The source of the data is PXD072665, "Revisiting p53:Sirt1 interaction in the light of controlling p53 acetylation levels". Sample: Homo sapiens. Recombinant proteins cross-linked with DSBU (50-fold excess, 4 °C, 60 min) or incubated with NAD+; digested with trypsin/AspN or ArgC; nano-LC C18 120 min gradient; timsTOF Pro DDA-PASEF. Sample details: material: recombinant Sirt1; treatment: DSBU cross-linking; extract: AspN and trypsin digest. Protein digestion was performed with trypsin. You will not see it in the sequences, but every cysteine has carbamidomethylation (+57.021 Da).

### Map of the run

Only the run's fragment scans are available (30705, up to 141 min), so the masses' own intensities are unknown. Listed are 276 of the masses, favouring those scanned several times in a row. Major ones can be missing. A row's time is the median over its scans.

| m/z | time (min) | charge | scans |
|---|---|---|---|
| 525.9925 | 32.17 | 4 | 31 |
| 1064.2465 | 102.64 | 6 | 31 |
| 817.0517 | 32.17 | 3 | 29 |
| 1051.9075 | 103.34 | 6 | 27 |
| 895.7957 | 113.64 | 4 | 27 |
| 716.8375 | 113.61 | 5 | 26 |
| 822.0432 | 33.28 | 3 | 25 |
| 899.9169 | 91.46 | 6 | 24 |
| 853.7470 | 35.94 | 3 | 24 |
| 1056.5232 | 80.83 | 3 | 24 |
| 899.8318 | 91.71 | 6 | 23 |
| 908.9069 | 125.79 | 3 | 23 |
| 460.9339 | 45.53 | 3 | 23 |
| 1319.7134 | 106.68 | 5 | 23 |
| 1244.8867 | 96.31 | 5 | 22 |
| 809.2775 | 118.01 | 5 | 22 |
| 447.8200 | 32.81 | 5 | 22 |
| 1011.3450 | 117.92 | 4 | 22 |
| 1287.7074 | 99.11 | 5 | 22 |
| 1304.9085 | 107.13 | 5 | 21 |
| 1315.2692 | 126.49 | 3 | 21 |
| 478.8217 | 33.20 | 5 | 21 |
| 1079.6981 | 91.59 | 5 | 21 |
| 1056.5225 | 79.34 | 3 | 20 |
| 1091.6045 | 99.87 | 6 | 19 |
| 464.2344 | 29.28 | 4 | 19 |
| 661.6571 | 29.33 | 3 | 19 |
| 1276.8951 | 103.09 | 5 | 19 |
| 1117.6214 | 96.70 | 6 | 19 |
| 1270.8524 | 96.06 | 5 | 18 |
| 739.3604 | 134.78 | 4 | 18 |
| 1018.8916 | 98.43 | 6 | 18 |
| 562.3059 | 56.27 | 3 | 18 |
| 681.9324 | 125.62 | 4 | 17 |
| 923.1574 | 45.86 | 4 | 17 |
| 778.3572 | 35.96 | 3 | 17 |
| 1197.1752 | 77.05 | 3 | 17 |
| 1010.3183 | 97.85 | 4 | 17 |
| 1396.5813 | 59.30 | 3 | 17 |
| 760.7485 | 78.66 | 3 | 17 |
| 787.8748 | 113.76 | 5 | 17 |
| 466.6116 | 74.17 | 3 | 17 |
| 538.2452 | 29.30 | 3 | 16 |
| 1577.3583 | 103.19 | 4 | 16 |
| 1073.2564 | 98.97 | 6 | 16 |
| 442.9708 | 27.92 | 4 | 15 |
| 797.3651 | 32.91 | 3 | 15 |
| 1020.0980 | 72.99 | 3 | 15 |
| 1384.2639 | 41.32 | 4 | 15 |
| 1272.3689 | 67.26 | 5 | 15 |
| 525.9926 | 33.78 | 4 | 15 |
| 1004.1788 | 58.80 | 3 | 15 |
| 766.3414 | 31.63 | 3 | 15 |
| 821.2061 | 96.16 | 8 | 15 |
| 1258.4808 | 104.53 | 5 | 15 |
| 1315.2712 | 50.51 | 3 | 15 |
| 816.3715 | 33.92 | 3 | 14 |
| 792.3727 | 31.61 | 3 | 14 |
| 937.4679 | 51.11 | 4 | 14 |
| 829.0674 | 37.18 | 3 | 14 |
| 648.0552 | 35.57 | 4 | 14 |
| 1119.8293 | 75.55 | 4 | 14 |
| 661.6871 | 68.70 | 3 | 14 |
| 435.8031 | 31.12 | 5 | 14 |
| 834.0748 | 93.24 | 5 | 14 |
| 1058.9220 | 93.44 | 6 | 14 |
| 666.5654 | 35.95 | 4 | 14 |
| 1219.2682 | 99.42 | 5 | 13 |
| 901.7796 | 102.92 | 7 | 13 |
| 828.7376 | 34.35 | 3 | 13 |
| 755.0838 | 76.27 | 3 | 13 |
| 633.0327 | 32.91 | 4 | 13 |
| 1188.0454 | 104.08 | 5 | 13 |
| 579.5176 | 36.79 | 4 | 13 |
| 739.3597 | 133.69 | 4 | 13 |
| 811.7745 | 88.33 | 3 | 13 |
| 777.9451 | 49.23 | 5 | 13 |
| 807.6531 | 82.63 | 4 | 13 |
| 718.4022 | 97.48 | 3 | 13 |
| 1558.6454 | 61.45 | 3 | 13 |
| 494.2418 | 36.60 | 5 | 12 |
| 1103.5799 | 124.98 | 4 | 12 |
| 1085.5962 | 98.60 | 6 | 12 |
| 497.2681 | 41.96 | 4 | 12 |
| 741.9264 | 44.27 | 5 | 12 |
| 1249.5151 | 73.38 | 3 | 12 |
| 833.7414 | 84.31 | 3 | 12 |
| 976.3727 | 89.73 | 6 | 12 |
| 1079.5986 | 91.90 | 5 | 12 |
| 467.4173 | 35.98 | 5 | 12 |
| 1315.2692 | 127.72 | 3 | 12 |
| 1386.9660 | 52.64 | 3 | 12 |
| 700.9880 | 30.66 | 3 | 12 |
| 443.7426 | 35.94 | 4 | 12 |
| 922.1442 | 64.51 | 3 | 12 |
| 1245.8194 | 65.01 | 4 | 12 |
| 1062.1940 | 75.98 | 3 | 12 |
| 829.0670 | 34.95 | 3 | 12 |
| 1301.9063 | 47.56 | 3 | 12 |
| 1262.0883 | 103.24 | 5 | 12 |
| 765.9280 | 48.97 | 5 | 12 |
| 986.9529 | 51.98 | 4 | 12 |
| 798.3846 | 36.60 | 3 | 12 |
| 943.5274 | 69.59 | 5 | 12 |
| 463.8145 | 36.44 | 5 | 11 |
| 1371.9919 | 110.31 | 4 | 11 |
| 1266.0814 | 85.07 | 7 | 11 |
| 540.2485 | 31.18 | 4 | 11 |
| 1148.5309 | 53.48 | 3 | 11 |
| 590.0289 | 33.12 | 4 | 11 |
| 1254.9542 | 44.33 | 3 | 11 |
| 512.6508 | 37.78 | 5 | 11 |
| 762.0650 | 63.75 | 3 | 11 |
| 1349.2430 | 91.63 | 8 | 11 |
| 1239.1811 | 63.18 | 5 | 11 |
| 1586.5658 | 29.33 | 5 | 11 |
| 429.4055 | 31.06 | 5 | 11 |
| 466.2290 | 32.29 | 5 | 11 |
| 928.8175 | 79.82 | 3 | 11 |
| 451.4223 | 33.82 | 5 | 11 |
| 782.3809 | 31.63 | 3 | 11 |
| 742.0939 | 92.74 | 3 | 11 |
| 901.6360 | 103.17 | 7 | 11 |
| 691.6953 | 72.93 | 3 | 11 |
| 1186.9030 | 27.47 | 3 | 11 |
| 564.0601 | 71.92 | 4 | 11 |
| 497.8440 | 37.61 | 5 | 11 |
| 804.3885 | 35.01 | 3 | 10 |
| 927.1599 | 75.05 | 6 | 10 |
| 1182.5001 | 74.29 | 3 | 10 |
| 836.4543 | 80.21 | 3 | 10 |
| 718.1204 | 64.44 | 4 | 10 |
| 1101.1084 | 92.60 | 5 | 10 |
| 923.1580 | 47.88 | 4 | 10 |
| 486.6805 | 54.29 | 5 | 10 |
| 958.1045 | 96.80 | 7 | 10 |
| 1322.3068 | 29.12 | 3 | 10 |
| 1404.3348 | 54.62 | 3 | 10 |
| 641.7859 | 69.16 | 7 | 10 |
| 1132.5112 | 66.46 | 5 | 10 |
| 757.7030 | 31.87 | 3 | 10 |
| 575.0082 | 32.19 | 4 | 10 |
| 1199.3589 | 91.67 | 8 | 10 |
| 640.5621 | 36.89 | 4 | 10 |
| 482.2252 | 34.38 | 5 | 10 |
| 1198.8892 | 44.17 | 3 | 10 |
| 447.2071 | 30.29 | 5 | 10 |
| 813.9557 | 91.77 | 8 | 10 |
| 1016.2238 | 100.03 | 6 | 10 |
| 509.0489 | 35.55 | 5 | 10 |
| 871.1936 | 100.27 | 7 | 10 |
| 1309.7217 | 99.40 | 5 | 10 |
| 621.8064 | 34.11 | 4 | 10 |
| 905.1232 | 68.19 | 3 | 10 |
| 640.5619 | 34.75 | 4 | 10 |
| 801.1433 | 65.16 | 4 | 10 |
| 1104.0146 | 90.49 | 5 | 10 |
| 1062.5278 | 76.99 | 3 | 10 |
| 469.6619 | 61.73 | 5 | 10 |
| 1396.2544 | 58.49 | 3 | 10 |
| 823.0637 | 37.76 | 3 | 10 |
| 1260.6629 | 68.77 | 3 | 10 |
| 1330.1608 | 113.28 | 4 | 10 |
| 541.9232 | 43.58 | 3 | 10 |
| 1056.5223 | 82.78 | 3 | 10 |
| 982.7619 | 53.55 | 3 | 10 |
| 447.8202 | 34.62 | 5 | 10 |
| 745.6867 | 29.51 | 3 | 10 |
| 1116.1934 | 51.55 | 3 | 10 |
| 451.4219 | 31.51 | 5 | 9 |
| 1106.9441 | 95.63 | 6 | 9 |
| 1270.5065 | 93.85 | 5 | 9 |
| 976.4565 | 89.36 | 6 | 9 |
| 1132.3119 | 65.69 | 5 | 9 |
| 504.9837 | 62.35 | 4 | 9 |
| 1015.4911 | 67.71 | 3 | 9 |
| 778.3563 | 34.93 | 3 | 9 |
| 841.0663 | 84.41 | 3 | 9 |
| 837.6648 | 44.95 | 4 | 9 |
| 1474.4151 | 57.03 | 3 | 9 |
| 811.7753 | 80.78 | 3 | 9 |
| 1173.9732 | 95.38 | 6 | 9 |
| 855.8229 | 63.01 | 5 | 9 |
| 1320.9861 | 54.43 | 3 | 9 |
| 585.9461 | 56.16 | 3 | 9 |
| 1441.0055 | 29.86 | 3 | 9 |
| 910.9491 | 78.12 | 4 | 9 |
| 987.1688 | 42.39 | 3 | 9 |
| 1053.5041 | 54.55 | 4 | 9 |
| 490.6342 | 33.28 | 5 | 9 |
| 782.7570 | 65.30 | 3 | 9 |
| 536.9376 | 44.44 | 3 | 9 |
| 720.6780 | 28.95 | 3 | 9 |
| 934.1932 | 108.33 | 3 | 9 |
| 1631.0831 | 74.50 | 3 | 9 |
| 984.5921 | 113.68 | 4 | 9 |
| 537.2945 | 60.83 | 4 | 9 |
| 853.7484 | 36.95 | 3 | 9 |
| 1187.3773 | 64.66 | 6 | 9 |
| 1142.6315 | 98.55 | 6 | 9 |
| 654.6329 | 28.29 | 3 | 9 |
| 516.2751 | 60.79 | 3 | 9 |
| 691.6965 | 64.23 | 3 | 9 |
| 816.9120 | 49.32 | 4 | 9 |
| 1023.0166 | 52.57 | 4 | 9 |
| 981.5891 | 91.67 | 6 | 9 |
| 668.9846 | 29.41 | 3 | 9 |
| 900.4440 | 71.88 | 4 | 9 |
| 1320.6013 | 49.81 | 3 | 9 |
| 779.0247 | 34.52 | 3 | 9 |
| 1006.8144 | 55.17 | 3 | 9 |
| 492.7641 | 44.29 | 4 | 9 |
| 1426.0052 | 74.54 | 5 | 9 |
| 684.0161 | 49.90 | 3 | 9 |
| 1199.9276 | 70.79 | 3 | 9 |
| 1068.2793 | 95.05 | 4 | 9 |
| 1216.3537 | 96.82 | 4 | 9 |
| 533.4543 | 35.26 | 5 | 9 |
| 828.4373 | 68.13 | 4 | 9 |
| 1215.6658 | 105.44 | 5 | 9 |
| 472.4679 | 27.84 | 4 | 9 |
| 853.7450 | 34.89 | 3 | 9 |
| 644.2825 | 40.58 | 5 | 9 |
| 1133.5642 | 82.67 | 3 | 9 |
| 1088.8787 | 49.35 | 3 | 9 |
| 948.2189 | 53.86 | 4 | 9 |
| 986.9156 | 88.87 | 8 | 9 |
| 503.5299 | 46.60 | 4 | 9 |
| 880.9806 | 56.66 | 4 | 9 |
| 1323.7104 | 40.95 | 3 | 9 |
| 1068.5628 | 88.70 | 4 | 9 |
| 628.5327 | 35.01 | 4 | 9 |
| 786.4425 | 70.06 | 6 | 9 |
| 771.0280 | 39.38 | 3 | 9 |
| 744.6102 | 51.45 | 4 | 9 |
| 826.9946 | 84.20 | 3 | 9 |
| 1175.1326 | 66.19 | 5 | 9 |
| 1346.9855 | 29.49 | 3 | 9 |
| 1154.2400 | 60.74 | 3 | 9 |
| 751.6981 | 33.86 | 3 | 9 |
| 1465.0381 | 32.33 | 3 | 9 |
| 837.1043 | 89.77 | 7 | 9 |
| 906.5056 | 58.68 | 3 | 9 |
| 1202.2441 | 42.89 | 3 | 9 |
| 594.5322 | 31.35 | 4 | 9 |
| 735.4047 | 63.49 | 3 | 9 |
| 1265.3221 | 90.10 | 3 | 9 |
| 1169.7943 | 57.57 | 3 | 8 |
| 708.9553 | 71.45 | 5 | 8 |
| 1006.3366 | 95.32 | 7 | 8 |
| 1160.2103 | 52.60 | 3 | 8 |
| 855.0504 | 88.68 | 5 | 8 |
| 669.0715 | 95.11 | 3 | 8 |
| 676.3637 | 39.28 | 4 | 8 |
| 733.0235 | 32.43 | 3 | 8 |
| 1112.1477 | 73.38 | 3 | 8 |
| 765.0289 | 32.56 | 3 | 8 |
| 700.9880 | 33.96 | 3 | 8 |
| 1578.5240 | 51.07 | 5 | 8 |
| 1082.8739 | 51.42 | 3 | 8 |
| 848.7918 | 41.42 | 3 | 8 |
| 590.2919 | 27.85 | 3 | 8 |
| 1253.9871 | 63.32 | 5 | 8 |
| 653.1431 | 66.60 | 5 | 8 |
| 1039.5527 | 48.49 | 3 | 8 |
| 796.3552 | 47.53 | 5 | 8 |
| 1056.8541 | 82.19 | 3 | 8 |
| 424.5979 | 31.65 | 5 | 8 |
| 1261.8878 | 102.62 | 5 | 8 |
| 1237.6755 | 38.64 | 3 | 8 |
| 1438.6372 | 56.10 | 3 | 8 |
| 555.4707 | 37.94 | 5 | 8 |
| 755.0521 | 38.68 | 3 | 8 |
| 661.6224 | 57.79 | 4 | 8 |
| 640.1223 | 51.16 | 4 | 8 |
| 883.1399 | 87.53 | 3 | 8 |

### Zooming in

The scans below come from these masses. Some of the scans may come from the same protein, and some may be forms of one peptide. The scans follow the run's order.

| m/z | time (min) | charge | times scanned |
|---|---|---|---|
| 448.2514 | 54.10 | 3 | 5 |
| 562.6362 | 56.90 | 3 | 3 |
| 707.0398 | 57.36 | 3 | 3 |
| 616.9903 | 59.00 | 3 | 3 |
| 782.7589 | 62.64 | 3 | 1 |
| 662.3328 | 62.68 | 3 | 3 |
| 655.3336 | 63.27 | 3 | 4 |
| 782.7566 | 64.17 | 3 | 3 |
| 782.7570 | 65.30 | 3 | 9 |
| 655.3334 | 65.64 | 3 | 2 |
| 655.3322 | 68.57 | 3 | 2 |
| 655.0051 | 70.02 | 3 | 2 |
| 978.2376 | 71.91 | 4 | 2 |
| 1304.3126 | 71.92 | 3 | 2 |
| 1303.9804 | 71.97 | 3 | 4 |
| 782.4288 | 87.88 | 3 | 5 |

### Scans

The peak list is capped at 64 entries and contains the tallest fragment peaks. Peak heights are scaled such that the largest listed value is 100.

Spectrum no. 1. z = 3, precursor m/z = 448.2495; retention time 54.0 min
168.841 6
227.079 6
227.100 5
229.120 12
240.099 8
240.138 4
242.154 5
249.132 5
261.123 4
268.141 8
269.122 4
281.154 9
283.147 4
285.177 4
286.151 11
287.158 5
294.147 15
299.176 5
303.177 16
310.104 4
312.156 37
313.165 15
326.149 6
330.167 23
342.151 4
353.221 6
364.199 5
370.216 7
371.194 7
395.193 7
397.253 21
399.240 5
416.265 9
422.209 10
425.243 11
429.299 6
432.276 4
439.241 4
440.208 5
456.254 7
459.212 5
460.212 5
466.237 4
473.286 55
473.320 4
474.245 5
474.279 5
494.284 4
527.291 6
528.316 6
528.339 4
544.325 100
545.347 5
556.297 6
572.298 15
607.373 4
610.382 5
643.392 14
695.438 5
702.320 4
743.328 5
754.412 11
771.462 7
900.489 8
Peptide call: IDTLEQVAGIQR
Reliability: 99%
Next best: none
Protein: NAD-dependent protein deacetylase sirtuin-1 (SIRT1, Q96EB6)
Interpreted peaks: 229.120 (b2) | 242.154 (internal IQ) | 286.151 (y2-NH3) | 303.177 (y2) | 312.156 (b3-H2O) | 330.167 (b3) | 371.194 (internal LEQ) | 399.240 (y3-NH3) | 416.265 (y3) | 425.243 (b4-H2O) | 456.254 (y4-NH3) | 459.212 (internal DTLE) | 473.286 (y4) | 527.291 (y5-NH3) | 544.325 (y5) | 572.298 (b5) | 643.392 (y6) | 771.462 (y7) | 900.489 (y8)

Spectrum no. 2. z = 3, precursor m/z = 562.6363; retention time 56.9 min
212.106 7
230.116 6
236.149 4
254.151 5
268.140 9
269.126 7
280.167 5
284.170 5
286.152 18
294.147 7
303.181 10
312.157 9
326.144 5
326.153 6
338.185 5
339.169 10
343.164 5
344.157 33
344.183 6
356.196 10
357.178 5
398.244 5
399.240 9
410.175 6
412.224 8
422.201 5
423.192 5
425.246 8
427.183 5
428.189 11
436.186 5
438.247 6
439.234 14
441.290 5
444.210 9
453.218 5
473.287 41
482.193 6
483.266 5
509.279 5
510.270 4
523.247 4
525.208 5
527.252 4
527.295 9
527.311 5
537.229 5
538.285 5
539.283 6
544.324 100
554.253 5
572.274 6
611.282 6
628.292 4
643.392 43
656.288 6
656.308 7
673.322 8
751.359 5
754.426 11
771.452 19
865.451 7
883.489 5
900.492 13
Relative to scan 1, this peptide measures about 343.16 Da heavier. The peaks in common include that scan's y2, y4, y5, y6, y7 and y8. Shifted by that mass: that scan's b2 to 572.274 (b5 here), b3 to 673.322 (b6 here).
Peptide call: TQNIDTLEQVAGIQR
Reliability: 99%
Next best: none
Protein: NAD-dependent protein deacetylase sirtuin-1 (SIRT1, Q96EB6)
Interpreted peaks: 212.106 (b2-H2O) | 230.116 (b2) | 286.152 (y2-NH3) | 303.181 (y2) | 326.144 (b3-H2O) | 339.169 (internal EQV-H2O) | 343.164 (internal NID) | 344.157 (b3) | 344.183 (internal TLE) | 356.196 (internal QNI) | 357.178 (internal EQV) | 399.240 (y3-NH3) | 439.234 (b4-H2O) | 444.210 (internal NIDT) | 473.287 (y4) | 527.295 (y5-NH3) | 544.324 (y5) | 554.253 (b5-H2O) | 572.274 (b5) | 643.392 (y6) | 656.288 (b6-NH3) | 673.322 (b6) | 754.426 (y7-NH3) | 771.452 (y7) | 900.492 (y8)

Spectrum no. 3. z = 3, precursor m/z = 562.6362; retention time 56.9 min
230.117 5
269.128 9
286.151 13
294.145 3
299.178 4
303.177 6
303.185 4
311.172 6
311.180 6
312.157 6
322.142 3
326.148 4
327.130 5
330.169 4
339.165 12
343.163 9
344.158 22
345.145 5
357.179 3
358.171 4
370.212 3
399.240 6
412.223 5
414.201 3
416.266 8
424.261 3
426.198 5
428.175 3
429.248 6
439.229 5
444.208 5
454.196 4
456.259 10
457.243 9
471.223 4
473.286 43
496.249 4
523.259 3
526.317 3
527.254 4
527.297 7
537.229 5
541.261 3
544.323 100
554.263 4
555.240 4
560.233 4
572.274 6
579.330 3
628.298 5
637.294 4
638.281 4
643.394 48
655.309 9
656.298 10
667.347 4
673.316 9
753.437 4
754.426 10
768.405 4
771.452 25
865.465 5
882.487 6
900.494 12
Same precursor as scan 2 and at about the same time. The peaks in common include scan 2's b5, b6, y2, y4, y5, y6, y7 and y8.
Peptide call: TQNIDTLEQVAGIQR
Reliability: 99%
Next best: none
Protein: NAD-dependent protein deacetylase sirtuin-1 (SIRT1, Q96EB6)
Interpreted peaks: 230.117 (b2) | 286.151 (y2-NH3) | 303.177 (y2) | 312.157 (internal IDT-H2O) | 326.148 (b3-H2O) | 327.130 (b3-NH3) | 330.169 (internal IDT) | 339.165 (internal EQV-H2O) | 343.163 (internal NID) | 344.158 (b3) | 357.179 (internal EQV) | 370.212 (internal AGIQ) | 399.240 (y3-NH3) | 416.266 (y3) | 429.248 (a4) | 439.229 (b4-H2O) | 444.208 (internal NIDT) | 456.259 (y4-NH3) | 457.243 (b4) | 471.223 (internal QNID) | 473.286 (y4) | 527.297 (y5-NH3) | 544.323 (y5) | 554.263 (b5-H2O) | 555.240 (b5-NH3) | 572.274 (b5) | 643.394 (y6) | 655.309 (b6-H2O) | 656.298 (b6-NH3) | 673.316 (b6) | 754.426 (y7-NH3) | 771.452 (y7) | 882.487 (y8-H2O) | 900.494 (y8)

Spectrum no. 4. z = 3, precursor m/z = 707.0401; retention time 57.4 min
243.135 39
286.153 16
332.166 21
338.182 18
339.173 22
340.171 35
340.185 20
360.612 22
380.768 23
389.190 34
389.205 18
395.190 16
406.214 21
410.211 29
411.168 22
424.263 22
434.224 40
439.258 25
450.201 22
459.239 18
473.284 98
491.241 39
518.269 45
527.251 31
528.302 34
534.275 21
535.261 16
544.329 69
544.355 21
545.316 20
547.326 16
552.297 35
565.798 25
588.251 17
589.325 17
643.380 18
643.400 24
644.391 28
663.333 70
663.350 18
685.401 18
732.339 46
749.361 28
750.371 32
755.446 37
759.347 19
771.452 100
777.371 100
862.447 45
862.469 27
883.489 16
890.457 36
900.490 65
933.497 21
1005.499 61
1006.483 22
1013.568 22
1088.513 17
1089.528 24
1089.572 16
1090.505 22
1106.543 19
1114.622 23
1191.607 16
Against scan 2, the neutral mass is about 433.21 Da heavier. Shared peaks include scan 2's y4, y5, y6, y7 and y8. Shifted by that mass: that scan's b2 to 663.333 (b5 here), b3 to 777.371 (b6 here), b5 to 1005.499 (b8 here), b6 to 1106.543 (b9 here).
Peptide call: RNYTQNIDTLEQVAGIQR
Reliability: 99%
Next best: none
Protein: NAD-dependent protein deacetylase sirtuin-1 (SIRT1, Q96EB6)
Interpreted peaks: 286.153 (y2-NH3) | 332.166 (b5^2+) | 389.190 (b6^2+) | 406.214 (a3) | 434.224 (b3) | 473.284 (y4) | 535.261 (b4) | 544.329 (y5) | 643.380 (y6) | 663.333 (b5) | 663.350 (y12-NH3^2+) | 759.347 (b6-H2O) | 771.452 (y7) | 777.371 (b6) | 890.457 (b7) | 900.490 (y8) | 1005.499 (b8) | 1013.568 (y9) | 1088.513 (b9-H2O) | 1106.543 (b9) | 1114.622 (y10)

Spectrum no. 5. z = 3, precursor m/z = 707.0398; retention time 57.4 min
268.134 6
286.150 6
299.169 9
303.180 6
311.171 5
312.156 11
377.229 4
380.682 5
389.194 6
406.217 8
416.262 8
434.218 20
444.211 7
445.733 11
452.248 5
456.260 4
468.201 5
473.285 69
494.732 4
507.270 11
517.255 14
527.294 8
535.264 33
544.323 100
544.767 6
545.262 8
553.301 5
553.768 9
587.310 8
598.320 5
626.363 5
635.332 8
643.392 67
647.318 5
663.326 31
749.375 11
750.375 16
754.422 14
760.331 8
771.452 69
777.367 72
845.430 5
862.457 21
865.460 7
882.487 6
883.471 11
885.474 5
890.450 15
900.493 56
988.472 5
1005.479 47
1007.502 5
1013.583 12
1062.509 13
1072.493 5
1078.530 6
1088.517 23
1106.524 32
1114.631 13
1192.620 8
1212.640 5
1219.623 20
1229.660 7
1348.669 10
Same precursor as scan 4 and at about the same time. The peaks in common include scan 4's b9, y4, y5, y6, y7, y8, y9 and y10.
Peptide call: RNYTQNIDTLEQVAGIQR
Reliability: 99%
Next best: none
Protein: NAD-dependent protein deacetylase sirtuin-1 (SIRT1, Q96EB6)
Interpreted peaks: 268.134 (b4^2+) | 286.150 (y2-NH3) | 303.180 (y2) | 389.194 (b6^2+) | 406.217 (a3) | 416.262 (y3) | 434.218 (b3) | 444.211 (internal NIDT) | 445.733 (b7^2+) | 456.260 (y4-NH3) | 473.285 (y4) | 494.732 (b8-NH3^2+) | 507.270 (a4) | 517.255 (b4-H2O) | 527.294 (y5-NH3) | 535.264 (b4) | 544.323 (y5) | 544.767 (b9-H2O^2+) | 545.262 (b9-NH3^2+) | 553.768 (b9^2+) | 626.363 (y6-NH3) | 635.332 (a5) | 643.392 (y6) | 663.326 (b5) | 749.375 (a6) | 754.422 (y7-NH3) | 760.331 (b6-NH3) | 771.452 (y7) | 777.367 (b6) | 862.457 (a7) | 882.487 (y8-H2O) | 883.471 (y8-NH3) | 890.450 (b7) | 900.493 (y8) | 988.472 (b8-NH3) | 1005.479 (b8) | 1013.583 (y9) | 1078.530 (a9) | 1088.517 (b9-H2O) | 1106.524 (b9) | 1114.631 (y10) | 1212.640 (y11-NH3) | 1219.623 (b10) | 1229.660 (y11) | 1348.669 (b11)

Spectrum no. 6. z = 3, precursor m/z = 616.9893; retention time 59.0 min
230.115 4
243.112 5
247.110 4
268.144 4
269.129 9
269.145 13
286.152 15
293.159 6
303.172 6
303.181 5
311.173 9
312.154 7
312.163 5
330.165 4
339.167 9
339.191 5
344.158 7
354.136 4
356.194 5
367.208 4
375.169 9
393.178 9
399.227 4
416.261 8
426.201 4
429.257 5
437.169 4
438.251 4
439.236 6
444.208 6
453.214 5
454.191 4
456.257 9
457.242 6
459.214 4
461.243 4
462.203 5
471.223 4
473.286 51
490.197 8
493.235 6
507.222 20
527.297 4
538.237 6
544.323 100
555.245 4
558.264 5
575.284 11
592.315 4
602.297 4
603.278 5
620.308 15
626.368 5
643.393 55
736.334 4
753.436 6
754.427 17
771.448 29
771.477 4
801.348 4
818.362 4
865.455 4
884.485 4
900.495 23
Compared with scan 2, the neutral mass is about 163.06 Da heavier. Recurring here: that scan's y2, y4, y5, y6, y7 and y8. Moved by the same mass: scan 2's b2 to 393.178 (b3 here), b3 to 507.222 (b4 here).
Peptide call: YTQNIDTLEQVAGIQR
Reliability: 99%
Next best: none
Protein: NAD-dependent protein deacetylase sirtuin-1 (SIRT1, Q96EB6)
Interpreted peaks: 230.115 (internal TQ) | 243.112 (internal QN) | 247.110 (b2-H2O) | 286.152 (y2-NH3) | 303.181 (y2) | 330.165 (internal IDT) | 344.158 (internal TQN) | 356.194 (internal QNI) | 375.169 (b3-H2O) | 393.178 (b3) | 416.261 (y3) | 456.257 (y4-NH3) | 457.242 (internal TQNI) | 459.214 (internal DTLE) | 471.223 (internal QNID) | 473.286 (y4) | 490.197 (b4-NH3) | 507.222 (b4) | 527.297 (y5-NH3) | 544.323 (y5) | 592.315 (a5) | 602.297 (b5-H2O) | 603.278 (b5-NH3) | 620.308 (b5) | 626.368 (y6-NH3) | 643.393 (y6) | 754.427 (y7-NH3) | 771.448 (y7) | 900.495 (y8)

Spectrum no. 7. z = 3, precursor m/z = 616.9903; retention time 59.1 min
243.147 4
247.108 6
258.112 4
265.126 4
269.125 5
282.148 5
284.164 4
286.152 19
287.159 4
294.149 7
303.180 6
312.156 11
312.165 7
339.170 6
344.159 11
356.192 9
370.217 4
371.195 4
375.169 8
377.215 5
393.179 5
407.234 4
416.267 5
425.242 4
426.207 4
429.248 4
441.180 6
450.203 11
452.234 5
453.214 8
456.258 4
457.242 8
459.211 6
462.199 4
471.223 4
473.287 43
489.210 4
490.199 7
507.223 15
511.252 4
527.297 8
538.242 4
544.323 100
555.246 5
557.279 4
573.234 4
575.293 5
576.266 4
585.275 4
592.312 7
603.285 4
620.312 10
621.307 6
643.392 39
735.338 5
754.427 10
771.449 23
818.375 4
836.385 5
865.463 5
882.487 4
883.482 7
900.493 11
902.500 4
The same precursor as scan 6 and at about the same time. The peaks in common include scan 6's b5, y2, y3, y4, y5, y6, y7 and y8.
Peptide call: YTQNIDTLEQVAGIQR
Reliability: 99%
Next best: none
Protein: NAD-dependent protein deacetylase sirtuin-1 (SIRT1, Q96EB6)
Interpreted peaks: 247.108 (b2-H2O) | 258.112 (internal EQ) | 286.152 (y2-NH3) | 303.180 (y2) | 344.159 (internal TQN) | 371.195 (internal LEQ) | 375.169 (b3-H2O) | 393.179 (b3) | 416.267 (y3) | 456.258 (y4-NH3) | 457.242 (internal TQNI) | 459.211 (internal DTLE) | 471.223 (internal QNID) | 473.287 (y4) | 489.210 (b4-H2O) | 490.199 (b4-NH3) | 507.223 (b4) | 527.297 (y5-NH3) | 544.323 (y5) | 592.312 (a5) | 603.285 (b5-NH3) | 620.312 (b5) | 643.392 (y6) | 735.338 (b6) | 754.427 (y7-NH3) | 771.449 (y7) | 818.375 (b7-H2O) | 836.385 (b7) | 882.487 (y8-H2O) | 883.482 (y8-NH3) | 900.493 (y8)

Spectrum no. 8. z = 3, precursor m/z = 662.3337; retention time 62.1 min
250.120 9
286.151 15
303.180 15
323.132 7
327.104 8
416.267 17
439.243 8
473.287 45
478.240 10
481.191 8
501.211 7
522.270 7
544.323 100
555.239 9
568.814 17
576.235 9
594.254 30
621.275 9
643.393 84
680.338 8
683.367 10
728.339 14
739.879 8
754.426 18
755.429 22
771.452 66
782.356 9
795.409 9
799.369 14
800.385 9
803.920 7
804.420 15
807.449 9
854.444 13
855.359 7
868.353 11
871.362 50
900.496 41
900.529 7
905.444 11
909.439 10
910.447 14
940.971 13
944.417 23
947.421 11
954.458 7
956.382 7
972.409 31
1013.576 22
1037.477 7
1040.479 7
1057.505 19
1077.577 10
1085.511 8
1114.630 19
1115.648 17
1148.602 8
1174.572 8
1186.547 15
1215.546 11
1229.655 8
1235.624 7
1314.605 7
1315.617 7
Relative to scan 5, this peptide measures about 134.12 Da lighter. The peaks in common include scan 5's y3, y4, y5, y6, y7, y8, y9 and y10. Moved by the same mass: that scan's b8 to 871.362 (b7 here), b9 to 972.409 (b8 here).
Peptide call: NYTQNIDTLEQVAGIQR + a sodium ion in place of a proton (+21.982 Da) (site open)
Reliability: 90%
Next best: none
Protein: NAD-dependent protein deacetylase sirtuin-1 (SIRT1, Q96EB6)
Interpreted peaks: 250.120 (a2) | 286.151 (y2-NH3) | 303.180 (y2) | 416.267 (y3) | 473.287 (y4) | 481.191 (internal D(na)TLE) | 544.323 (y5) | 621.275 (b5) | 643.393 (y6) | 739.879 (y13^2+) | 754.426 (y7-NH3) | 771.452 (y7) | 795.409 (y14-NH3^2+) | 803.920 (y14^2+) | 854.444 (y15^2+) | 871.362 (b7) | 900.496 (y8) | 944.417 (a8) | 972.409 (b8) | 1013.576 (y9) | 1114.630 (y10)

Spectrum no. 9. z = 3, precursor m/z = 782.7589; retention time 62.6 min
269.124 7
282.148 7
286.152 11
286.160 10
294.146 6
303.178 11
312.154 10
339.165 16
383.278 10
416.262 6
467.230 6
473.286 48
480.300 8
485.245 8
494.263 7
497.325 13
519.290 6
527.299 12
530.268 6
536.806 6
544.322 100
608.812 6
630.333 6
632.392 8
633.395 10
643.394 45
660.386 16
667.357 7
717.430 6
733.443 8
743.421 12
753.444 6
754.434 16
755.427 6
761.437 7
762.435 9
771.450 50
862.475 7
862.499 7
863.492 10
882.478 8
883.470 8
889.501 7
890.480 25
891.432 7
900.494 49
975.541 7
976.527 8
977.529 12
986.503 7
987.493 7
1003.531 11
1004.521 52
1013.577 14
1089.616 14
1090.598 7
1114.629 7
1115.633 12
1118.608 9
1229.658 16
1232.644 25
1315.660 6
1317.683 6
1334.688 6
Against scan 4, this peptide measures about 227.16 Da heavier. Recurring here: scan 4's y4, y5, y6, y7, y8, y9 and y10. Moved by the same mass: scan 4's b5 to 890.480 (b7 here), b6 to 1004.521 (b8 here), b8 to 1232.644 (b10 here).
Peptide call: LLRNYTQ(deam)NIDTLEQVAGIQR
Reliability: 80%
Next best: LLRNYTQN(deam)IDTLEQVAGIQR (15%)
Too few site-determining ions to place the modification firmly.
Protein: NAD-dependent protein deacetylase sirtuin-1 (SIRT1, Q96EB6)
Interpreted peaks (best match): 286.152 (y2-NH3) | 303.178 (y2) | 383.278 (b3) | 416.262 (y3) | 473.286 (y4) | 480.300 (b4-NH3) | 497.325 (b4) | 527.299 (y5-NH3) | 544.322 (y5) | 632.392 (a5) | 643.394 (y6) | 660.386 (b5) | 733.443 (a6) | 743.421 (b6-H2O) | 754.434 (y7-NH3) | 761.437 (b6) | 771.450 (y7) | 882.478 (y8-H2O) | 883.470 (y8-NH3) | 890.480 (b7) | 900.494 (y8) | 976.527 (a8) | 986.503 (b8-H2O) | 987.493 (b8-NH3) | 1004.521 (b8) | 1013.577 (y9) | 1114.629 (y10) | 1229.658 (y11) | 1232.644 (b10) | 1315.660 (b11-H2O)

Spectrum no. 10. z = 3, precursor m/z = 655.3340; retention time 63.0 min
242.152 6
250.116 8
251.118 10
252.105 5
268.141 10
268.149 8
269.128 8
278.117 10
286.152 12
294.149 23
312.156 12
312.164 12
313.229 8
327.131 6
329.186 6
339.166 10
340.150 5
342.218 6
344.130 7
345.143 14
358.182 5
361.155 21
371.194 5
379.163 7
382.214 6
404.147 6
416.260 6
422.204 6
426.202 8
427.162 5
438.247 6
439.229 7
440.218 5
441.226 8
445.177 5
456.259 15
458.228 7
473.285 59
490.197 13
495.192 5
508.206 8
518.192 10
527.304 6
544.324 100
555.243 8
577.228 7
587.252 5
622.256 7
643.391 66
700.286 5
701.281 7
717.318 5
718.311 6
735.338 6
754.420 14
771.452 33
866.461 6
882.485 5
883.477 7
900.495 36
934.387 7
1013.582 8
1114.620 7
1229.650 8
Compared with scan 8, this peptide measures about 21.00 Da lighter. The peaks in common include that scan's y3, y4, y5, y6, y7, y8, y9 and y10.
Peptide call: NYTQ(deam)NIDTLEQVAGIQR
Reliability: 90%
Next best: NYTQN(deam)IDTLEQVAGIQR (10%)
Too few site-determining ions to place the modification firmly.
Protein: NAD-dependent protein deacetylase sirtuin-1 (SIRT1, Q96EB6)
Interpreted peaks (best match): 242.152 (internal IQ) | 250.116 (a2) | 278.117 (b2) | 286.152 (y2-NH3) | 327.131 (internal TQ(deam)N-H2O) | 345.143 (internal TQ(deam)N) | 361.155 (b3-H2O) | 371.194 (internal LEQ) | 379.163 (b3) | 416.260 (y3) | 456.259 (y4-NH3) | 458.228 (internal TQ(deam)NI) | 473.285 (y4) | 490.197 (b4-H2O) | 508.206 (b4) | 527.304 (y5-NH3) | 544.324 (y5) | 622.256 (b5) | 643.391 (y6) | 717.318 (b6-H2O) | 718.311 (b6-NH3) | 735.338 (b6) | 754.420 (y7-NH3) | 771.452 (y7) | 882.485 (y8-H2O) | 883.477 (y8-NH3) | 900.495 (y8) | 934.387 (b8-NH3) | 1013.582 (y9) | 1114.620 (y10) | 1229.650 (y11)

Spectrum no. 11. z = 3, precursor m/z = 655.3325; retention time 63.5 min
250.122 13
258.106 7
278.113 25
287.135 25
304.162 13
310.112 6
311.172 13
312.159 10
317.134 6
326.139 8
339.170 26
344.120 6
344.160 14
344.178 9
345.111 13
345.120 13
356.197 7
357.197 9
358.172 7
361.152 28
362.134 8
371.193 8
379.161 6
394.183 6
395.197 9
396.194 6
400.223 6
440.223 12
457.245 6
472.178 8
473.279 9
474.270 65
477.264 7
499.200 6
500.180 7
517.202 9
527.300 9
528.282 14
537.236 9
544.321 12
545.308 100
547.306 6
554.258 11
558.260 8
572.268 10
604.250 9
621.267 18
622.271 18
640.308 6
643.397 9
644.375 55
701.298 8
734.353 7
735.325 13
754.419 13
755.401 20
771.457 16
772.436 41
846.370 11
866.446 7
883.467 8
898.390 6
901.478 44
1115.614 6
Peptide call: NYTQNIDTLEQVAGIQ(deam)R
Reliability: 99%
Next best: none
Protein: NAD-dependent protein deacetylase sirtuin-1 (SIRT1, Q96EB6)
Interpreted peaks: 250.122 (a2) | 278.113 (b2) | 287.135 (y2-NH3) | 304.162 (y2) | 344.160 (internal TQN) | 356.197 (internal QNI) | 361.152 (b3-H2O) | 362.134 (b3-NH3) | 371.193 (internal LEQ) | 379.161 (b3) | 400.223 (y3-NH3) | 457.245 (y4-NH3) | 474.270 (y4) | 528.282 (y5-NH3) | 545.308 (y5) | 621.267 (b5) | 644.375 (y6) | 734.353 (b6) | 755.401 (y7-NH3) | 772.436 (y7) | 883.467 (y8-H2O) | 901.478 (y8) | 1115.614 (y10)

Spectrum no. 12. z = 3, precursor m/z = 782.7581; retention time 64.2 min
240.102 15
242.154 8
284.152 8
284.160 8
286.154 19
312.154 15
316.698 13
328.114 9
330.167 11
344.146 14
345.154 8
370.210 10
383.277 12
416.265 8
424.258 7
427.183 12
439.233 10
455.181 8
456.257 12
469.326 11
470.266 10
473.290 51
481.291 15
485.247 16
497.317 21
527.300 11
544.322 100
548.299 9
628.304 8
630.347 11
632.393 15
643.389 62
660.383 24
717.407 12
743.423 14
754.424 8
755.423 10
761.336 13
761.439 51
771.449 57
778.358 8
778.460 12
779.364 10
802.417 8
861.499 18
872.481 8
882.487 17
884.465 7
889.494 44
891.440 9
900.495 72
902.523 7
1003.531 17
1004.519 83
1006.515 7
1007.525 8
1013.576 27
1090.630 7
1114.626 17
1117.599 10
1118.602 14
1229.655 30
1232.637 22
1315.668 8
Against scan 10, this peptide measures about 382.27 Da heavier. Shared peaks include that scan's y4, y5, y6, y7, y8, y9, y10 and y11. Shifted by that mass: that scan's b2 to 660.383 (b5 here), b3 to 761.439 (b6 here), b5 to 1004.519 (b8 here), b6 to 1117.599 (b9 here).
Peptide call: LLRNYTQN(deam)IDTLEQVAGIQR
Reliability: 95%
Next best: none
Protein: NAD-dependent protein deacetylase sirtuin-1 (SIRT1, Q96EB6)
Interpreted peaks: 286.154 (y2-NH3) | 312.154 (internal IDT-H2O) | 330.167 (internal IDT) | 344.146 (internal N(deam)ID) | 370.210 (internal AGIQ) | 383.277 (b3) | 416.265 (y3) | 456.257 (y4-NH3) | 469.326 (a4) | 470.266 (internal LEQV) | 473.290 (y4) | 497.317 (b4) | 527.300 (y5-NH3) | 544.322 (y5) | 632.393 (a5) | 643.389 (y6) | 660.383 (b5) | 743.423 (b6-H2O) | 754.424 (y7-NH3) | 761.439 (b6) | 771.449 (y7) | 861.499 (a7) | 882.487 (y8-H2O) | 889.494 (b7) | 900.495 (y8) | 1004.519 (b8) | 1013.576 (y9) | 1114.626 (y10) | 1117.599 (b9) | 1229.655 (y11) | 1232.637 (b10) | 1315.668 (b11-H2O)

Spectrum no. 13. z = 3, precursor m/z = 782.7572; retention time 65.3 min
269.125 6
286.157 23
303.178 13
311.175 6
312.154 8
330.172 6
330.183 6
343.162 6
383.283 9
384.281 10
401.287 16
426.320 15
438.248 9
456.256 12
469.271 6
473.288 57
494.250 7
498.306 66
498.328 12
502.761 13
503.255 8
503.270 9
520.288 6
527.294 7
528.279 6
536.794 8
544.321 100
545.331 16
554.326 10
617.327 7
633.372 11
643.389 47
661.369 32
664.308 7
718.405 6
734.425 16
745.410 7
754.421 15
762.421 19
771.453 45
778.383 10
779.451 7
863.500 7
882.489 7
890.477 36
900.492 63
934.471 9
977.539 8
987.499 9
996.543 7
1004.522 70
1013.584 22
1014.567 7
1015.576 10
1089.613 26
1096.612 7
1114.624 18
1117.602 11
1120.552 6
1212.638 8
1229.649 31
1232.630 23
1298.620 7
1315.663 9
Same precursor as scan 12. A modification may sit on another residue here, which would move the fragments between the two sites. Recurring here: scan 12's y4, y5, y6, y7, y8, y9, y10 and y11.
Peptide call: LLRN(deam)YTQNIDTLEQVAGIQR
Reliability: 98%
Next best: none
Protein: NAD-dependent protein deacetylase sirtuin-1 (SIRT1, Q96EB6)
Interpreted peaks: 303.178 (y2) | 343.162 (internal NID) | 383.283 (b3) | 456.256 (y4-NH3) | 473.288 (y4) | 494.250 (b8-NH3^2+) | 498.306 (b4) | 502.761 (b8^2+) | 527.294 (y5-NH3) | 544.321 (y5) | 633.372 (a5) | 643.389 (y6) | 661.369 (b5) | 734.425 (a6) | 754.421 (y7-NH3) | 762.421 (b6) | 771.453 (y7) | 882.489 (y8-H2O) | 890.477 (b7) | 900.492 (y8) | 987.499 (b8-NH3) | 996.543 (y9-NH3) | 1004.522 (b8) | 1013.584 (y9) | 1089.613 (a9) | 1096.612 (y10-H2O) | 1114.624 (y10) | 1117.602 (b9) | 1212.638 (y11-NH3) | 1229.649 (y11) | 1232.630 (b10) | 1315.663 (b11-H2O)

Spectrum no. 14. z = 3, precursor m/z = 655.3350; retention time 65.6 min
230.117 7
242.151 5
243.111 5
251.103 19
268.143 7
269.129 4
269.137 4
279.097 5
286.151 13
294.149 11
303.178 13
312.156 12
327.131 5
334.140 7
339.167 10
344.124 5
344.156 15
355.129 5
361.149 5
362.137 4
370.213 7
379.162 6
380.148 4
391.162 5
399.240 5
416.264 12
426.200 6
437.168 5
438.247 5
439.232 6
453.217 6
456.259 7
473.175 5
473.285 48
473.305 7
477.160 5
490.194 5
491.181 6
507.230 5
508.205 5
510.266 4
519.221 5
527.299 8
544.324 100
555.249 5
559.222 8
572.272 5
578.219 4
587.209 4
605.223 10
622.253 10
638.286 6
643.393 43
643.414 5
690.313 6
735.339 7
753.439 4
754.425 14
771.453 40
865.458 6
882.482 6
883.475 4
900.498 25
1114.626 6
Same precursor as scan 10, but 3 min later. A modification may sit on another residue here, which would move the fragments between the two sites. The peaks in common include scan 10's b6, y3, y4, y5, y6, y7, y8 and y10.
Peptide call: N(deam)YTQNIDTLEQVAGIQR
Reliability: 80%
Next best: NYTQ(deam)NIDTLEQVAGIQR (15%)
Too few site-determining ions to place the modification firmly.
Protein: NAD-dependent protein deacetylase sirtuin-1 (SIRT1, Q96EB6)
Interpreted peaks (best match): 230.117 (internal TQ) | 242.151 (internal IQ) | 243.111 (internal QN) | 251.103 (a2) | 279.097 (b2) | 286.151 (y2-NH3) | 303.178 (y2) | 362.137 (b3-H2O) | 370.213 (internal AGIQ) | 380.148 (b3) | 399.240 (y3-NH3) | 416.264 (y3) | 456.259 (y4-NH3) | 473.285 (y4) | 490.194 (b4-H2O) | 491.181 (b4-NH3) | 508.205 (b4) | 527.299 (y5-NH3) | 544.324 (y5) | 605.223 (b5-NH3) | 622.253 (b5) | 643.393 (y6) | 735.339 (b6) | 754.425 (y7-NH3) | 771.453 (y7) | 882.482 (y8-H2O) | 883.475 (y8-NH3) | 900.498 (y8) | 1114.626 (y10)

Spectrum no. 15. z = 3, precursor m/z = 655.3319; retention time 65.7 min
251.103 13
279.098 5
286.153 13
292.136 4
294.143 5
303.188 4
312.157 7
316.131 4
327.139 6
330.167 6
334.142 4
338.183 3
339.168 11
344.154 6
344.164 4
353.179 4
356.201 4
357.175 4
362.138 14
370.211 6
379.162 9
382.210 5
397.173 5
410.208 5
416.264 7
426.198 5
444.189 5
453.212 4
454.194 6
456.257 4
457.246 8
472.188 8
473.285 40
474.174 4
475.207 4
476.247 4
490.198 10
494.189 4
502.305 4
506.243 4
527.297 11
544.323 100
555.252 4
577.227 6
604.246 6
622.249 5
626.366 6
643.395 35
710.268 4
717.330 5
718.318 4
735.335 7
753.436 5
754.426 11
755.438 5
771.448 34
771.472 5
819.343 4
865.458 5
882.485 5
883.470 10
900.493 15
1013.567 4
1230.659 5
The same precursor as scan 10, but 3 min later. A modification may sit on another residue here, which would move the fragments between the two sites. The peaks in common include that scan's b5, b6, y3, y4, y5, y6, y7 and y8.
Peptide call: N(deam)YTQNIDTLEQVAGIQR
Reliability: 75%
Next best: NYTQN(deam)IDTLEQVAGIQR (10%); NYTQ(deam)NIDTLEQVAGIQR (10%)
Too few site-determining ions to place the modification firmly.
Protein: NAD-dependent protein deacetylase sirtuin-1 (SIRT1, Q96EB6)
Interpreted peaks (best match): 251.103 (a2) | 279.098 (b2) | 286.153 (y2-NH3) | 312.157 (internal IDT-H2O) | 330.167 (internal IDT) | 362.138 (b3-H2O) | 370.211 (internal AGIQ) | 416.264 (y3) | 456.257 (y4-NH3) | 457.246 (internal TQNI) | 473.285 (y4) | 490.198 (b4-H2O) | 527.297 (y5-NH3) | 544.323 (y5) | 622.249 (b5) | 626.366 (y6-NH3) | 643.395 (y6) | 717.330 (b6-H2O) | 735.335 (b6) | 754.426 (y7-NH3) | 771.448 (y7) | 882.485 (y8-H2O) | 883.470 (y8-NH3) | 900.493 (y8)

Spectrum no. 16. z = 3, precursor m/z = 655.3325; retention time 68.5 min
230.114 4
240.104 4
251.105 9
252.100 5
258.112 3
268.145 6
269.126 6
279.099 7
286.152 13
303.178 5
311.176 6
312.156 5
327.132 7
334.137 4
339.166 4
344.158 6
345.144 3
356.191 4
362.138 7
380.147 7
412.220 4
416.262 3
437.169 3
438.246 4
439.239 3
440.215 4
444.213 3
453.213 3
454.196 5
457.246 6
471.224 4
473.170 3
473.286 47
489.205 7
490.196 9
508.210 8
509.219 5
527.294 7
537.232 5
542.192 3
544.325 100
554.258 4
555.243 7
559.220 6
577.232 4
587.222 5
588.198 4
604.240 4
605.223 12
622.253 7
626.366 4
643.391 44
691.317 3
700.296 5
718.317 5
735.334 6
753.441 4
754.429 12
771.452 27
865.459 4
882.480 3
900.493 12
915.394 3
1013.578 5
Same precursor as scan 10, but 6 min later. A modification may sit on another residue here, which would move the fragments between the two sites. Shared peaks include that scan's b6, y3, y4, y5, y6, y7, y8 and y9.
Peptide call: N(deam)YTQNIDTLEQVAGIQR
Reliability: 98%
Next best: none
Protein: NAD-dependent protein deacetylase sirtuin-1 (SIRT1, Q96EB6)
Interpreted peaks: 230.114 (internal TQ) | 251.105 (a2) | 258.112 (internal EQ) | 279.099 (b2) | 286.152 (y2-NH3) | 303.178 (y2) | 344.158 (internal TQN) | 362.138 (b3-H2O) | 380.147 (b3) | 416.262 (y3) | 444.213 (internal NIDT) | 457.246 (internal TQNI) | 471.224 (internal QNID) | 473.286 (y4) | 490.196 (b4-H2O) | 508.210 (b4) | 527.294 (y5-NH3) | 544.325 (y5) | 604.240 (b5-H2O) | 605.223 (b5-NH3) | 622.253 (b5) | 626.366 (y6-NH3) | 643.391 (y6) | 735.334 (b6) | 754.429 (y7-NH3) | 771.452 (y7) | 882.480 (y8-H2O) | 900.493 (y8) | 1013.578 (y9)

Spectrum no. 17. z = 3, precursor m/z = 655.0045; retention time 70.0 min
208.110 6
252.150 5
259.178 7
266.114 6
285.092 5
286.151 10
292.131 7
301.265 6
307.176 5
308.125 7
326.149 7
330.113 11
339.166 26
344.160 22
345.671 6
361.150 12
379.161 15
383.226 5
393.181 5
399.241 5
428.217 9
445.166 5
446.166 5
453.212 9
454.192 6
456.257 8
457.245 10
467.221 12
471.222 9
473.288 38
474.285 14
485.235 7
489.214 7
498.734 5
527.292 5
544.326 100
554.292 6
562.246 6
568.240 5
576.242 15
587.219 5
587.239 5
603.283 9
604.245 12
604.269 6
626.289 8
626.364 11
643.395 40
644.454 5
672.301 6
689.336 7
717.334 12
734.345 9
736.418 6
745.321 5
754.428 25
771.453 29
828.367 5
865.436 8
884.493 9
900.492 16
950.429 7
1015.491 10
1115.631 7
Relative to scan 11, this peptide measures about 0.98 Da lighter. The peaks in common include scan 11's b3 and b6. Shifted by that mass: scan 11's y4 to 473.288, y5 to 544.326, y6 to 643.395, y7 to 771.453, y8 to 900.492.
Peptide call: NYTQNIDTLEQVAGIQR
Reliability: 99%
Next best: none
Protein: NAD-dependent protein deacetylase sirtuin-1 (SIRT1, Q96EB6)
Interpreted peaks: 286.151 (y2-NH3) | 326.149 (internal TQN-H2O) | 344.160 (internal TQN) | 361.150 (b3-H2O) | 379.161 (b3) | 393.181 (internal YTQ) | 399.241 (y3-NH3) | 428.217 (internal EQVA) | 456.257 (y4-NH3) | 457.245 (internal TQNI) | 471.222 (internal QNID) | 473.288 (y4) | 489.214 (b4-H2O) | 527.292 (y5-NH3) | 544.326 (y5) | 604.245 (b5-NH3) | 626.364 (y6-NH3) | 643.395 (y6) | 717.334 (b6-NH3) | 734.345 (b6) | 754.428 (y7-NH3) | 771.453 (y7) | 900.492 (y8) | 950.429 (b8)

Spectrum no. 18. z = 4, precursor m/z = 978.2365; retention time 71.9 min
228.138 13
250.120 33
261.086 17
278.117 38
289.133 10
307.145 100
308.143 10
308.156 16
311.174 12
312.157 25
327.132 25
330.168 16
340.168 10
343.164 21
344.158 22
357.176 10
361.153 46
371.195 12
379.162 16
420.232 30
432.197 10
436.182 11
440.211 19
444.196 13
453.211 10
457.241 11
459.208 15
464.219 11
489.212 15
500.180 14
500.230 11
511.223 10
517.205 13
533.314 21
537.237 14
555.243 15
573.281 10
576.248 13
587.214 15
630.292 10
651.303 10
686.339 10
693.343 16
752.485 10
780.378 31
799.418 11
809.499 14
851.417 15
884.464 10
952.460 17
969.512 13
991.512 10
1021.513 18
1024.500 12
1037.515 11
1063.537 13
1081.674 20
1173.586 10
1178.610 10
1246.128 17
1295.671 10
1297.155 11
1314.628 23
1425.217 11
Peptide call: NYTQNIDTLEQVAGIQRIIQCHGSFATASCLICK
Reliability: 90%
Next best: none
Protein: NAD-dependent protein deacetylase sirtuin-1 (SIRT1, Q96EB6)
Interpreted peaks: 228.138 (internal NI) | 250.120 (a2) | 261.086 (b2-NH3) | 278.117 (b2) | 289.133 (y2-H2O) | 307.145 (y2) | 312.157 (internal IDT-H2O) | 330.168 (internal IDT) | 343.164 (internal NID) | 344.158 (internal TQN) | 357.176 (internal EQV) | 361.153 (b3-H2O) | 371.195 (internal LEQ) | 379.162 (b3) | 420.232 (y3) | 432.197 (internal ASCL) | 457.241 (internal TQNI) | 459.208 (internal DTLE) | 489.212 (b4-H2O) | 533.314 (y4) | 693.343 (y5) | 780.378 (y6) | 851.417 (y7) | 952.460 (y8) | 1173.586 (y20-NH3^2+) | 1246.128 (y22^2+) | 1295.671 (y23^2+) | 1314.628 (y12)

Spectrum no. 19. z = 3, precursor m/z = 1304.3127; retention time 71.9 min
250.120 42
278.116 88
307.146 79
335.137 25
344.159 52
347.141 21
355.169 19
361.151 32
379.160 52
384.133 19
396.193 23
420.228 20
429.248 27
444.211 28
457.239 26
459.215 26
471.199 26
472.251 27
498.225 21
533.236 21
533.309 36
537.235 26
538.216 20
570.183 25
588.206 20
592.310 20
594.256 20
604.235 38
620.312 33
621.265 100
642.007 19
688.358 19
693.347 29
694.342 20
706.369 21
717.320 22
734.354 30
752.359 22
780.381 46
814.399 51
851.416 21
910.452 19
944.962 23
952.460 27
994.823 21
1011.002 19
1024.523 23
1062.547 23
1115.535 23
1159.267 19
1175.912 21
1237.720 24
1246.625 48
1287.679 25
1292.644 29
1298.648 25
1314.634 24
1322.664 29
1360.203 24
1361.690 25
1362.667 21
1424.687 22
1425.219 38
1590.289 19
Peptide call: NYTQNIDTLEQVAGIQRIIQ(deam)CHGSFATASCLICK
Reliability: 45%
Next best: NYTQNIDTLEQVAGIQ(deam)RIIQCHGSFATASCLICK (35%)
Too few site-determining ions to place the modification firmly.
Protein: NAD-dependent protein deacetylase sirtuin-1 (SIRT1, Q96EB6), if the peptide is right
Interpreted peaks (best match): 250.120 (a2) | 278.116 (b2) | 307.146 (y2) | 344.159 (internal TQN) | 361.151 (b3-H2O) | 379.160 (b3) | 420.228 (y3) | 444.211 (internal NIDT) | 459.215 (internal DTLE) | 533.309 (y4) | 604.235 (b5-NH3) | 620.312 (y11-H2O^2+) | 621.265 (b5) | 693.347 (y5) | 717.320 (b6-NH3) | 734.354 (b6) | 780.381 (y6) | 851.416 (y7) | 952.460 (y8) | 1246.625 (y22^2+) | 1298.648 (precursor-NH3^3+) | 1314.634 (y12) | 1360.203 (y24^2+) | 1362.667 (b24-NH3^2+) | 1424.687 (y25^2+)

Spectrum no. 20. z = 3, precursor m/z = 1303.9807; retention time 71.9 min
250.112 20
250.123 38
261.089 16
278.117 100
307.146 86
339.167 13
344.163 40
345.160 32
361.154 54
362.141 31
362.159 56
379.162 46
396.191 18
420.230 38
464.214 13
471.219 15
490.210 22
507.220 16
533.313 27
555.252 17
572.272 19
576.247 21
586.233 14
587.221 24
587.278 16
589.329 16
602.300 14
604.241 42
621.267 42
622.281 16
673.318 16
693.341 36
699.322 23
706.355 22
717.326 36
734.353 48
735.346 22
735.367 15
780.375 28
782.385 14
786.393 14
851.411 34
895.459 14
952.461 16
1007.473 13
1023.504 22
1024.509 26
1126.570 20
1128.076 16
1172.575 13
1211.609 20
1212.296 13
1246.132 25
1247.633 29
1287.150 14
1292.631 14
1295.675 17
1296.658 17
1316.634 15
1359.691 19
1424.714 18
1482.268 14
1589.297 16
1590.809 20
The same neutral mass as scan 18, at another charge and at about the same time. Recurring here: scan 18's y3, y4, y5, y6, y7, y8, y22^2+ and y23^2+.
Peptide call: NYTQNIDTLEQVAGIQRIIQCHGSFATASCLICK
Reliability: 90%
Next best: none
Protein: NAD-dependent protein deacetylase sirtuin-1 (SIRT1, Q96EB6)
Interpreted peaks: 250.123 (a2) | 261.089 (b2-NH3) | 278.117 (b2) | 307.146 (y2) | 361.154 (b3-H2O) | 362.141 (b3-NH3) | 379.162 (b3) | 420.230 (y3) | 471.219 (internal QNID) | 507.220 (b4) | 533.313 (y4) | 604.241 (b5-NH3) | 621.267 (b5) | 693.341 (y5) | 706.355 (a6) | 717.326 (b6-NH3) | 734.353 (b6) | 780.375 (y6) | 851.411 (y7) | 952.461 (y8) | 1023.504 (y9) | 1024.509 (y9 13C) | 1211.609 (y32^3+) | 1246.132 (y22^2+) | 1287.150 (y23-NH3^2+) | 1295.675 (y23^2+) | 1359.691 (y24^2+)

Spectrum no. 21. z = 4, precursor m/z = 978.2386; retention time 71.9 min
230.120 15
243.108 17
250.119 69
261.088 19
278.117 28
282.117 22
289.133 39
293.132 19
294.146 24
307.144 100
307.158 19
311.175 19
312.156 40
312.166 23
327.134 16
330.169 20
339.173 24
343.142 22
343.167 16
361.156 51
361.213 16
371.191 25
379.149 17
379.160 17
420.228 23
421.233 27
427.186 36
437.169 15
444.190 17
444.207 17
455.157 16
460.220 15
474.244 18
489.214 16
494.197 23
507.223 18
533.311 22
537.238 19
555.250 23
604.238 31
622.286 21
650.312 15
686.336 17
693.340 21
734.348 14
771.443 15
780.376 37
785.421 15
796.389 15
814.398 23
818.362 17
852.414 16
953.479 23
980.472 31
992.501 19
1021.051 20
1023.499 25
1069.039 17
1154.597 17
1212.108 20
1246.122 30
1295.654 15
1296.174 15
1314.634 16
The same neutral mass as scan 20, in a different charge state and at about the same time. Recurring here: that scan's y2, y3, y4, y5, y6, y9, y22^2+ and y23^2+.
Peptide call: NYTQNIDTLEQVAGIQRIIQCHGSFATASCLICK
Reliability: 90%
Next best: none
Protein: NAD-dependent protein deacetylase sirtuin-1 (SIRT1, Q96EB6)
Interpreted peaks: 250.119 (a2) | 261.088 (b2-NH3) | 278.117 (b2) | 289.133 (y2-H2O) | 307.144 (y2) | 312.156 (internal IDT-H2O) | 330.169 (internal IDT) | 361.156 (b3-H2O) | 371.191 (internal LEQ) | 379.160 (b3) | 420.228 (y3) | 444.207 (internal NIDT) | 489.214 (b4-H2O) | 507.223 (b4) | 533.311 (y4) | 604.238 (b5-NH3) | 693.340 (y5) | 734.348 (b6) | 780.376 (y6) | 1023.499 (y9) | 1246.122 (y22^2+) | 1295.654 (y23^2+) | 1314.634 (y12)

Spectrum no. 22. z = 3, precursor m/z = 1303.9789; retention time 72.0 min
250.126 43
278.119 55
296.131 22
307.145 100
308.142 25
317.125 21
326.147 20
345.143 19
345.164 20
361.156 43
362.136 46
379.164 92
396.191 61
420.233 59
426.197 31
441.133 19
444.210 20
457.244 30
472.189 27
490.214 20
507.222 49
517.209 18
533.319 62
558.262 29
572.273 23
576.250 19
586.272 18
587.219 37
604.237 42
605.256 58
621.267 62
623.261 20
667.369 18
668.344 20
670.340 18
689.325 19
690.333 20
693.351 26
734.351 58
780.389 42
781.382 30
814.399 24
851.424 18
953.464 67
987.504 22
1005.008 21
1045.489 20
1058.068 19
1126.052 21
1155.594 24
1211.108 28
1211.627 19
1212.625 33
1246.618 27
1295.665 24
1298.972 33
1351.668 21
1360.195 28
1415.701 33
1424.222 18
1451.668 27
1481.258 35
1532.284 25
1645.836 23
Same neutral mass as scan 18, in a different charge state and at about the same time. Recurring here: scan 18's b3, y2, y3, y4, y5, y6, y7 and y23^2+.
Peptide call: NYTQNIDTLEQVAGIQRIIQCHGSFATASCLICK
Reliability: 90%
Next best: none
Protein: NAD-dependent protein deacetylase sirtuin-1 (SIRT1, Q96EB6)
Interpreted peaks: 250.126 (a2) | 278.119 (b2) | 307.145 (y2) | 361.156 (b3-H2O) | 362.136 (b3-NH3) | 379.164 (b3) | 420.233 (y3) | 444.210 (internal NIDT) | 457.244 (internal TQNI) | 507.222 (b4) | 533.319 (y4) | 604.237 (b5-NH3) | 621.267 (b5) | 693.351 (y5) | 734.351 (b6) | 780.389 (y6) | 851.424 (y7) | 1045.489 (b9-H2O) | 1295.665 (y23^2+) | 1415.701 (y25-NH3^2+) | 1424.222 (y25^2+) | 1451.668 (y13)

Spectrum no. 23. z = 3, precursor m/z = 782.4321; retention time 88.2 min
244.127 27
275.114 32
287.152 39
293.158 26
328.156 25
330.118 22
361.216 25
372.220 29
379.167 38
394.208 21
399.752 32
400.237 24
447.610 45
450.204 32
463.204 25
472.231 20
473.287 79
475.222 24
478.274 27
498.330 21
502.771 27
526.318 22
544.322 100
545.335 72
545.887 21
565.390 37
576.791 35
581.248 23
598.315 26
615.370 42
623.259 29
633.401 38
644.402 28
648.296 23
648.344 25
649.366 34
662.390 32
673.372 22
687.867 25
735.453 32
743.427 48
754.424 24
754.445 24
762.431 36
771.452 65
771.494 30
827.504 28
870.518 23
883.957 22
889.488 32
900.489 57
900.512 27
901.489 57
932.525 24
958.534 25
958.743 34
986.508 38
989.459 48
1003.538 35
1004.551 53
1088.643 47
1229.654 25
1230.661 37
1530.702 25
Relative to scan 13, this peptide measures about 0.98 Da lighter. Recurring here: scan 13's y4, y5, y7, y8 and y11. Shifted by that mass: scan 13's b7 to 889.488, b8 to 1003.538.
Peptide call: LLRNYTQNIDTLEQVAGIQR
Reliability: 90%
Next best: none
Protein: NAD-dependent protein deacetylase sirtuin-1 (SIRT1, Q96EB6)
Interpreted peaks: 372.220 (b6-H2O^2+) | 473.287 (y4) | 544.322 (y5) | 743.427 (b6-H2O) | 754.424 (y7-NH3) | 771.452 (y7) | 889.488 (b7) | 900.489 (y8) | 901.489 (b15^2+) | 986.508 (b8-NH3) | 1003.538 (b8) | 1229.654 (y11) | 1230.661 (y11 13C)

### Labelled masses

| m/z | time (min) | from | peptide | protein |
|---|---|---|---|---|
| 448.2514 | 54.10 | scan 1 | IDTLEQVAGIQR | SIRT1 |
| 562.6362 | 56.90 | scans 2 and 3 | TQNIDTLEQVAGIQR | SIRT1 |
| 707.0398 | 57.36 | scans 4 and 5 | RNYTQNIDTLEQVAGIQR | SIRT1 |
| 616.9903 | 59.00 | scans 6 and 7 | YTQNIDTLEQVAGIQR | SIRT1 |
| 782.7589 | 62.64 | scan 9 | LLRNYTQ(deam)NIDTLEQVAGIQR (site uncertain) | SIRT1 |
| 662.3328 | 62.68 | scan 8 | NYTQNIDTLEQVAGIQR with a sodium ion in place of a proton (+21.982 Da) (unlocalised) | SIRT1 |
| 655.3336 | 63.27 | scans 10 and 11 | NYTQNIDTLEQVAGIQ(deam)R | SIRT1 |
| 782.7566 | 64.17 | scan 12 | LLRNYTQN(deam)IDTLEQVAGIQR | SIRT1 |
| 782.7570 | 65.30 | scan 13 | LLRN(deam)YTQNIDTLEQVAGIQR | SIRT1 |
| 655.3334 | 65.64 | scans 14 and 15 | N(deam)YTQNIDTLEQVAGIQR (site uncertain) | SIRT1 |
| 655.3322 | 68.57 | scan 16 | N(deam)YTQNIDTLEQVAGIQR | SIRT1 |
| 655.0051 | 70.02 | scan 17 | NYTQNIDTLEQVAGIQR | SIRT1 |
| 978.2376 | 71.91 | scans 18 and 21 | NYTQNIDTLEQVAGIQRIIQCHGSFATASCLICK | SIRT1 |
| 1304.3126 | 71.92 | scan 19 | NYTQNIDTLEQVAGIQRIIQ(deam)CHGSFATASCLICK (only a guess) | SIRT1, if the peptide is right |
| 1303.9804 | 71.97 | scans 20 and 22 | NYTQNIDTLEQVAGIQRIIQCHGSFATASCLICK | SIRT1 |
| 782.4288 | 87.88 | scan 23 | LLRNYTQNIDTLEQVAGIQR | SIRT1 |

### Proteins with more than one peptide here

- Scans 1, 2, 3, 4, 5, 6, 7, 8, 9, 10, 11, 12, 13, 14, 15, 16, 17, 18, 20, 21, 22 and 23: 7 peptides of NAD-dependent protein deacetylase sirtuin-1 (SIRT1, Q96EB6). These scans cover residues 339-375 of its 747 residues. Scan 19 may belong here too.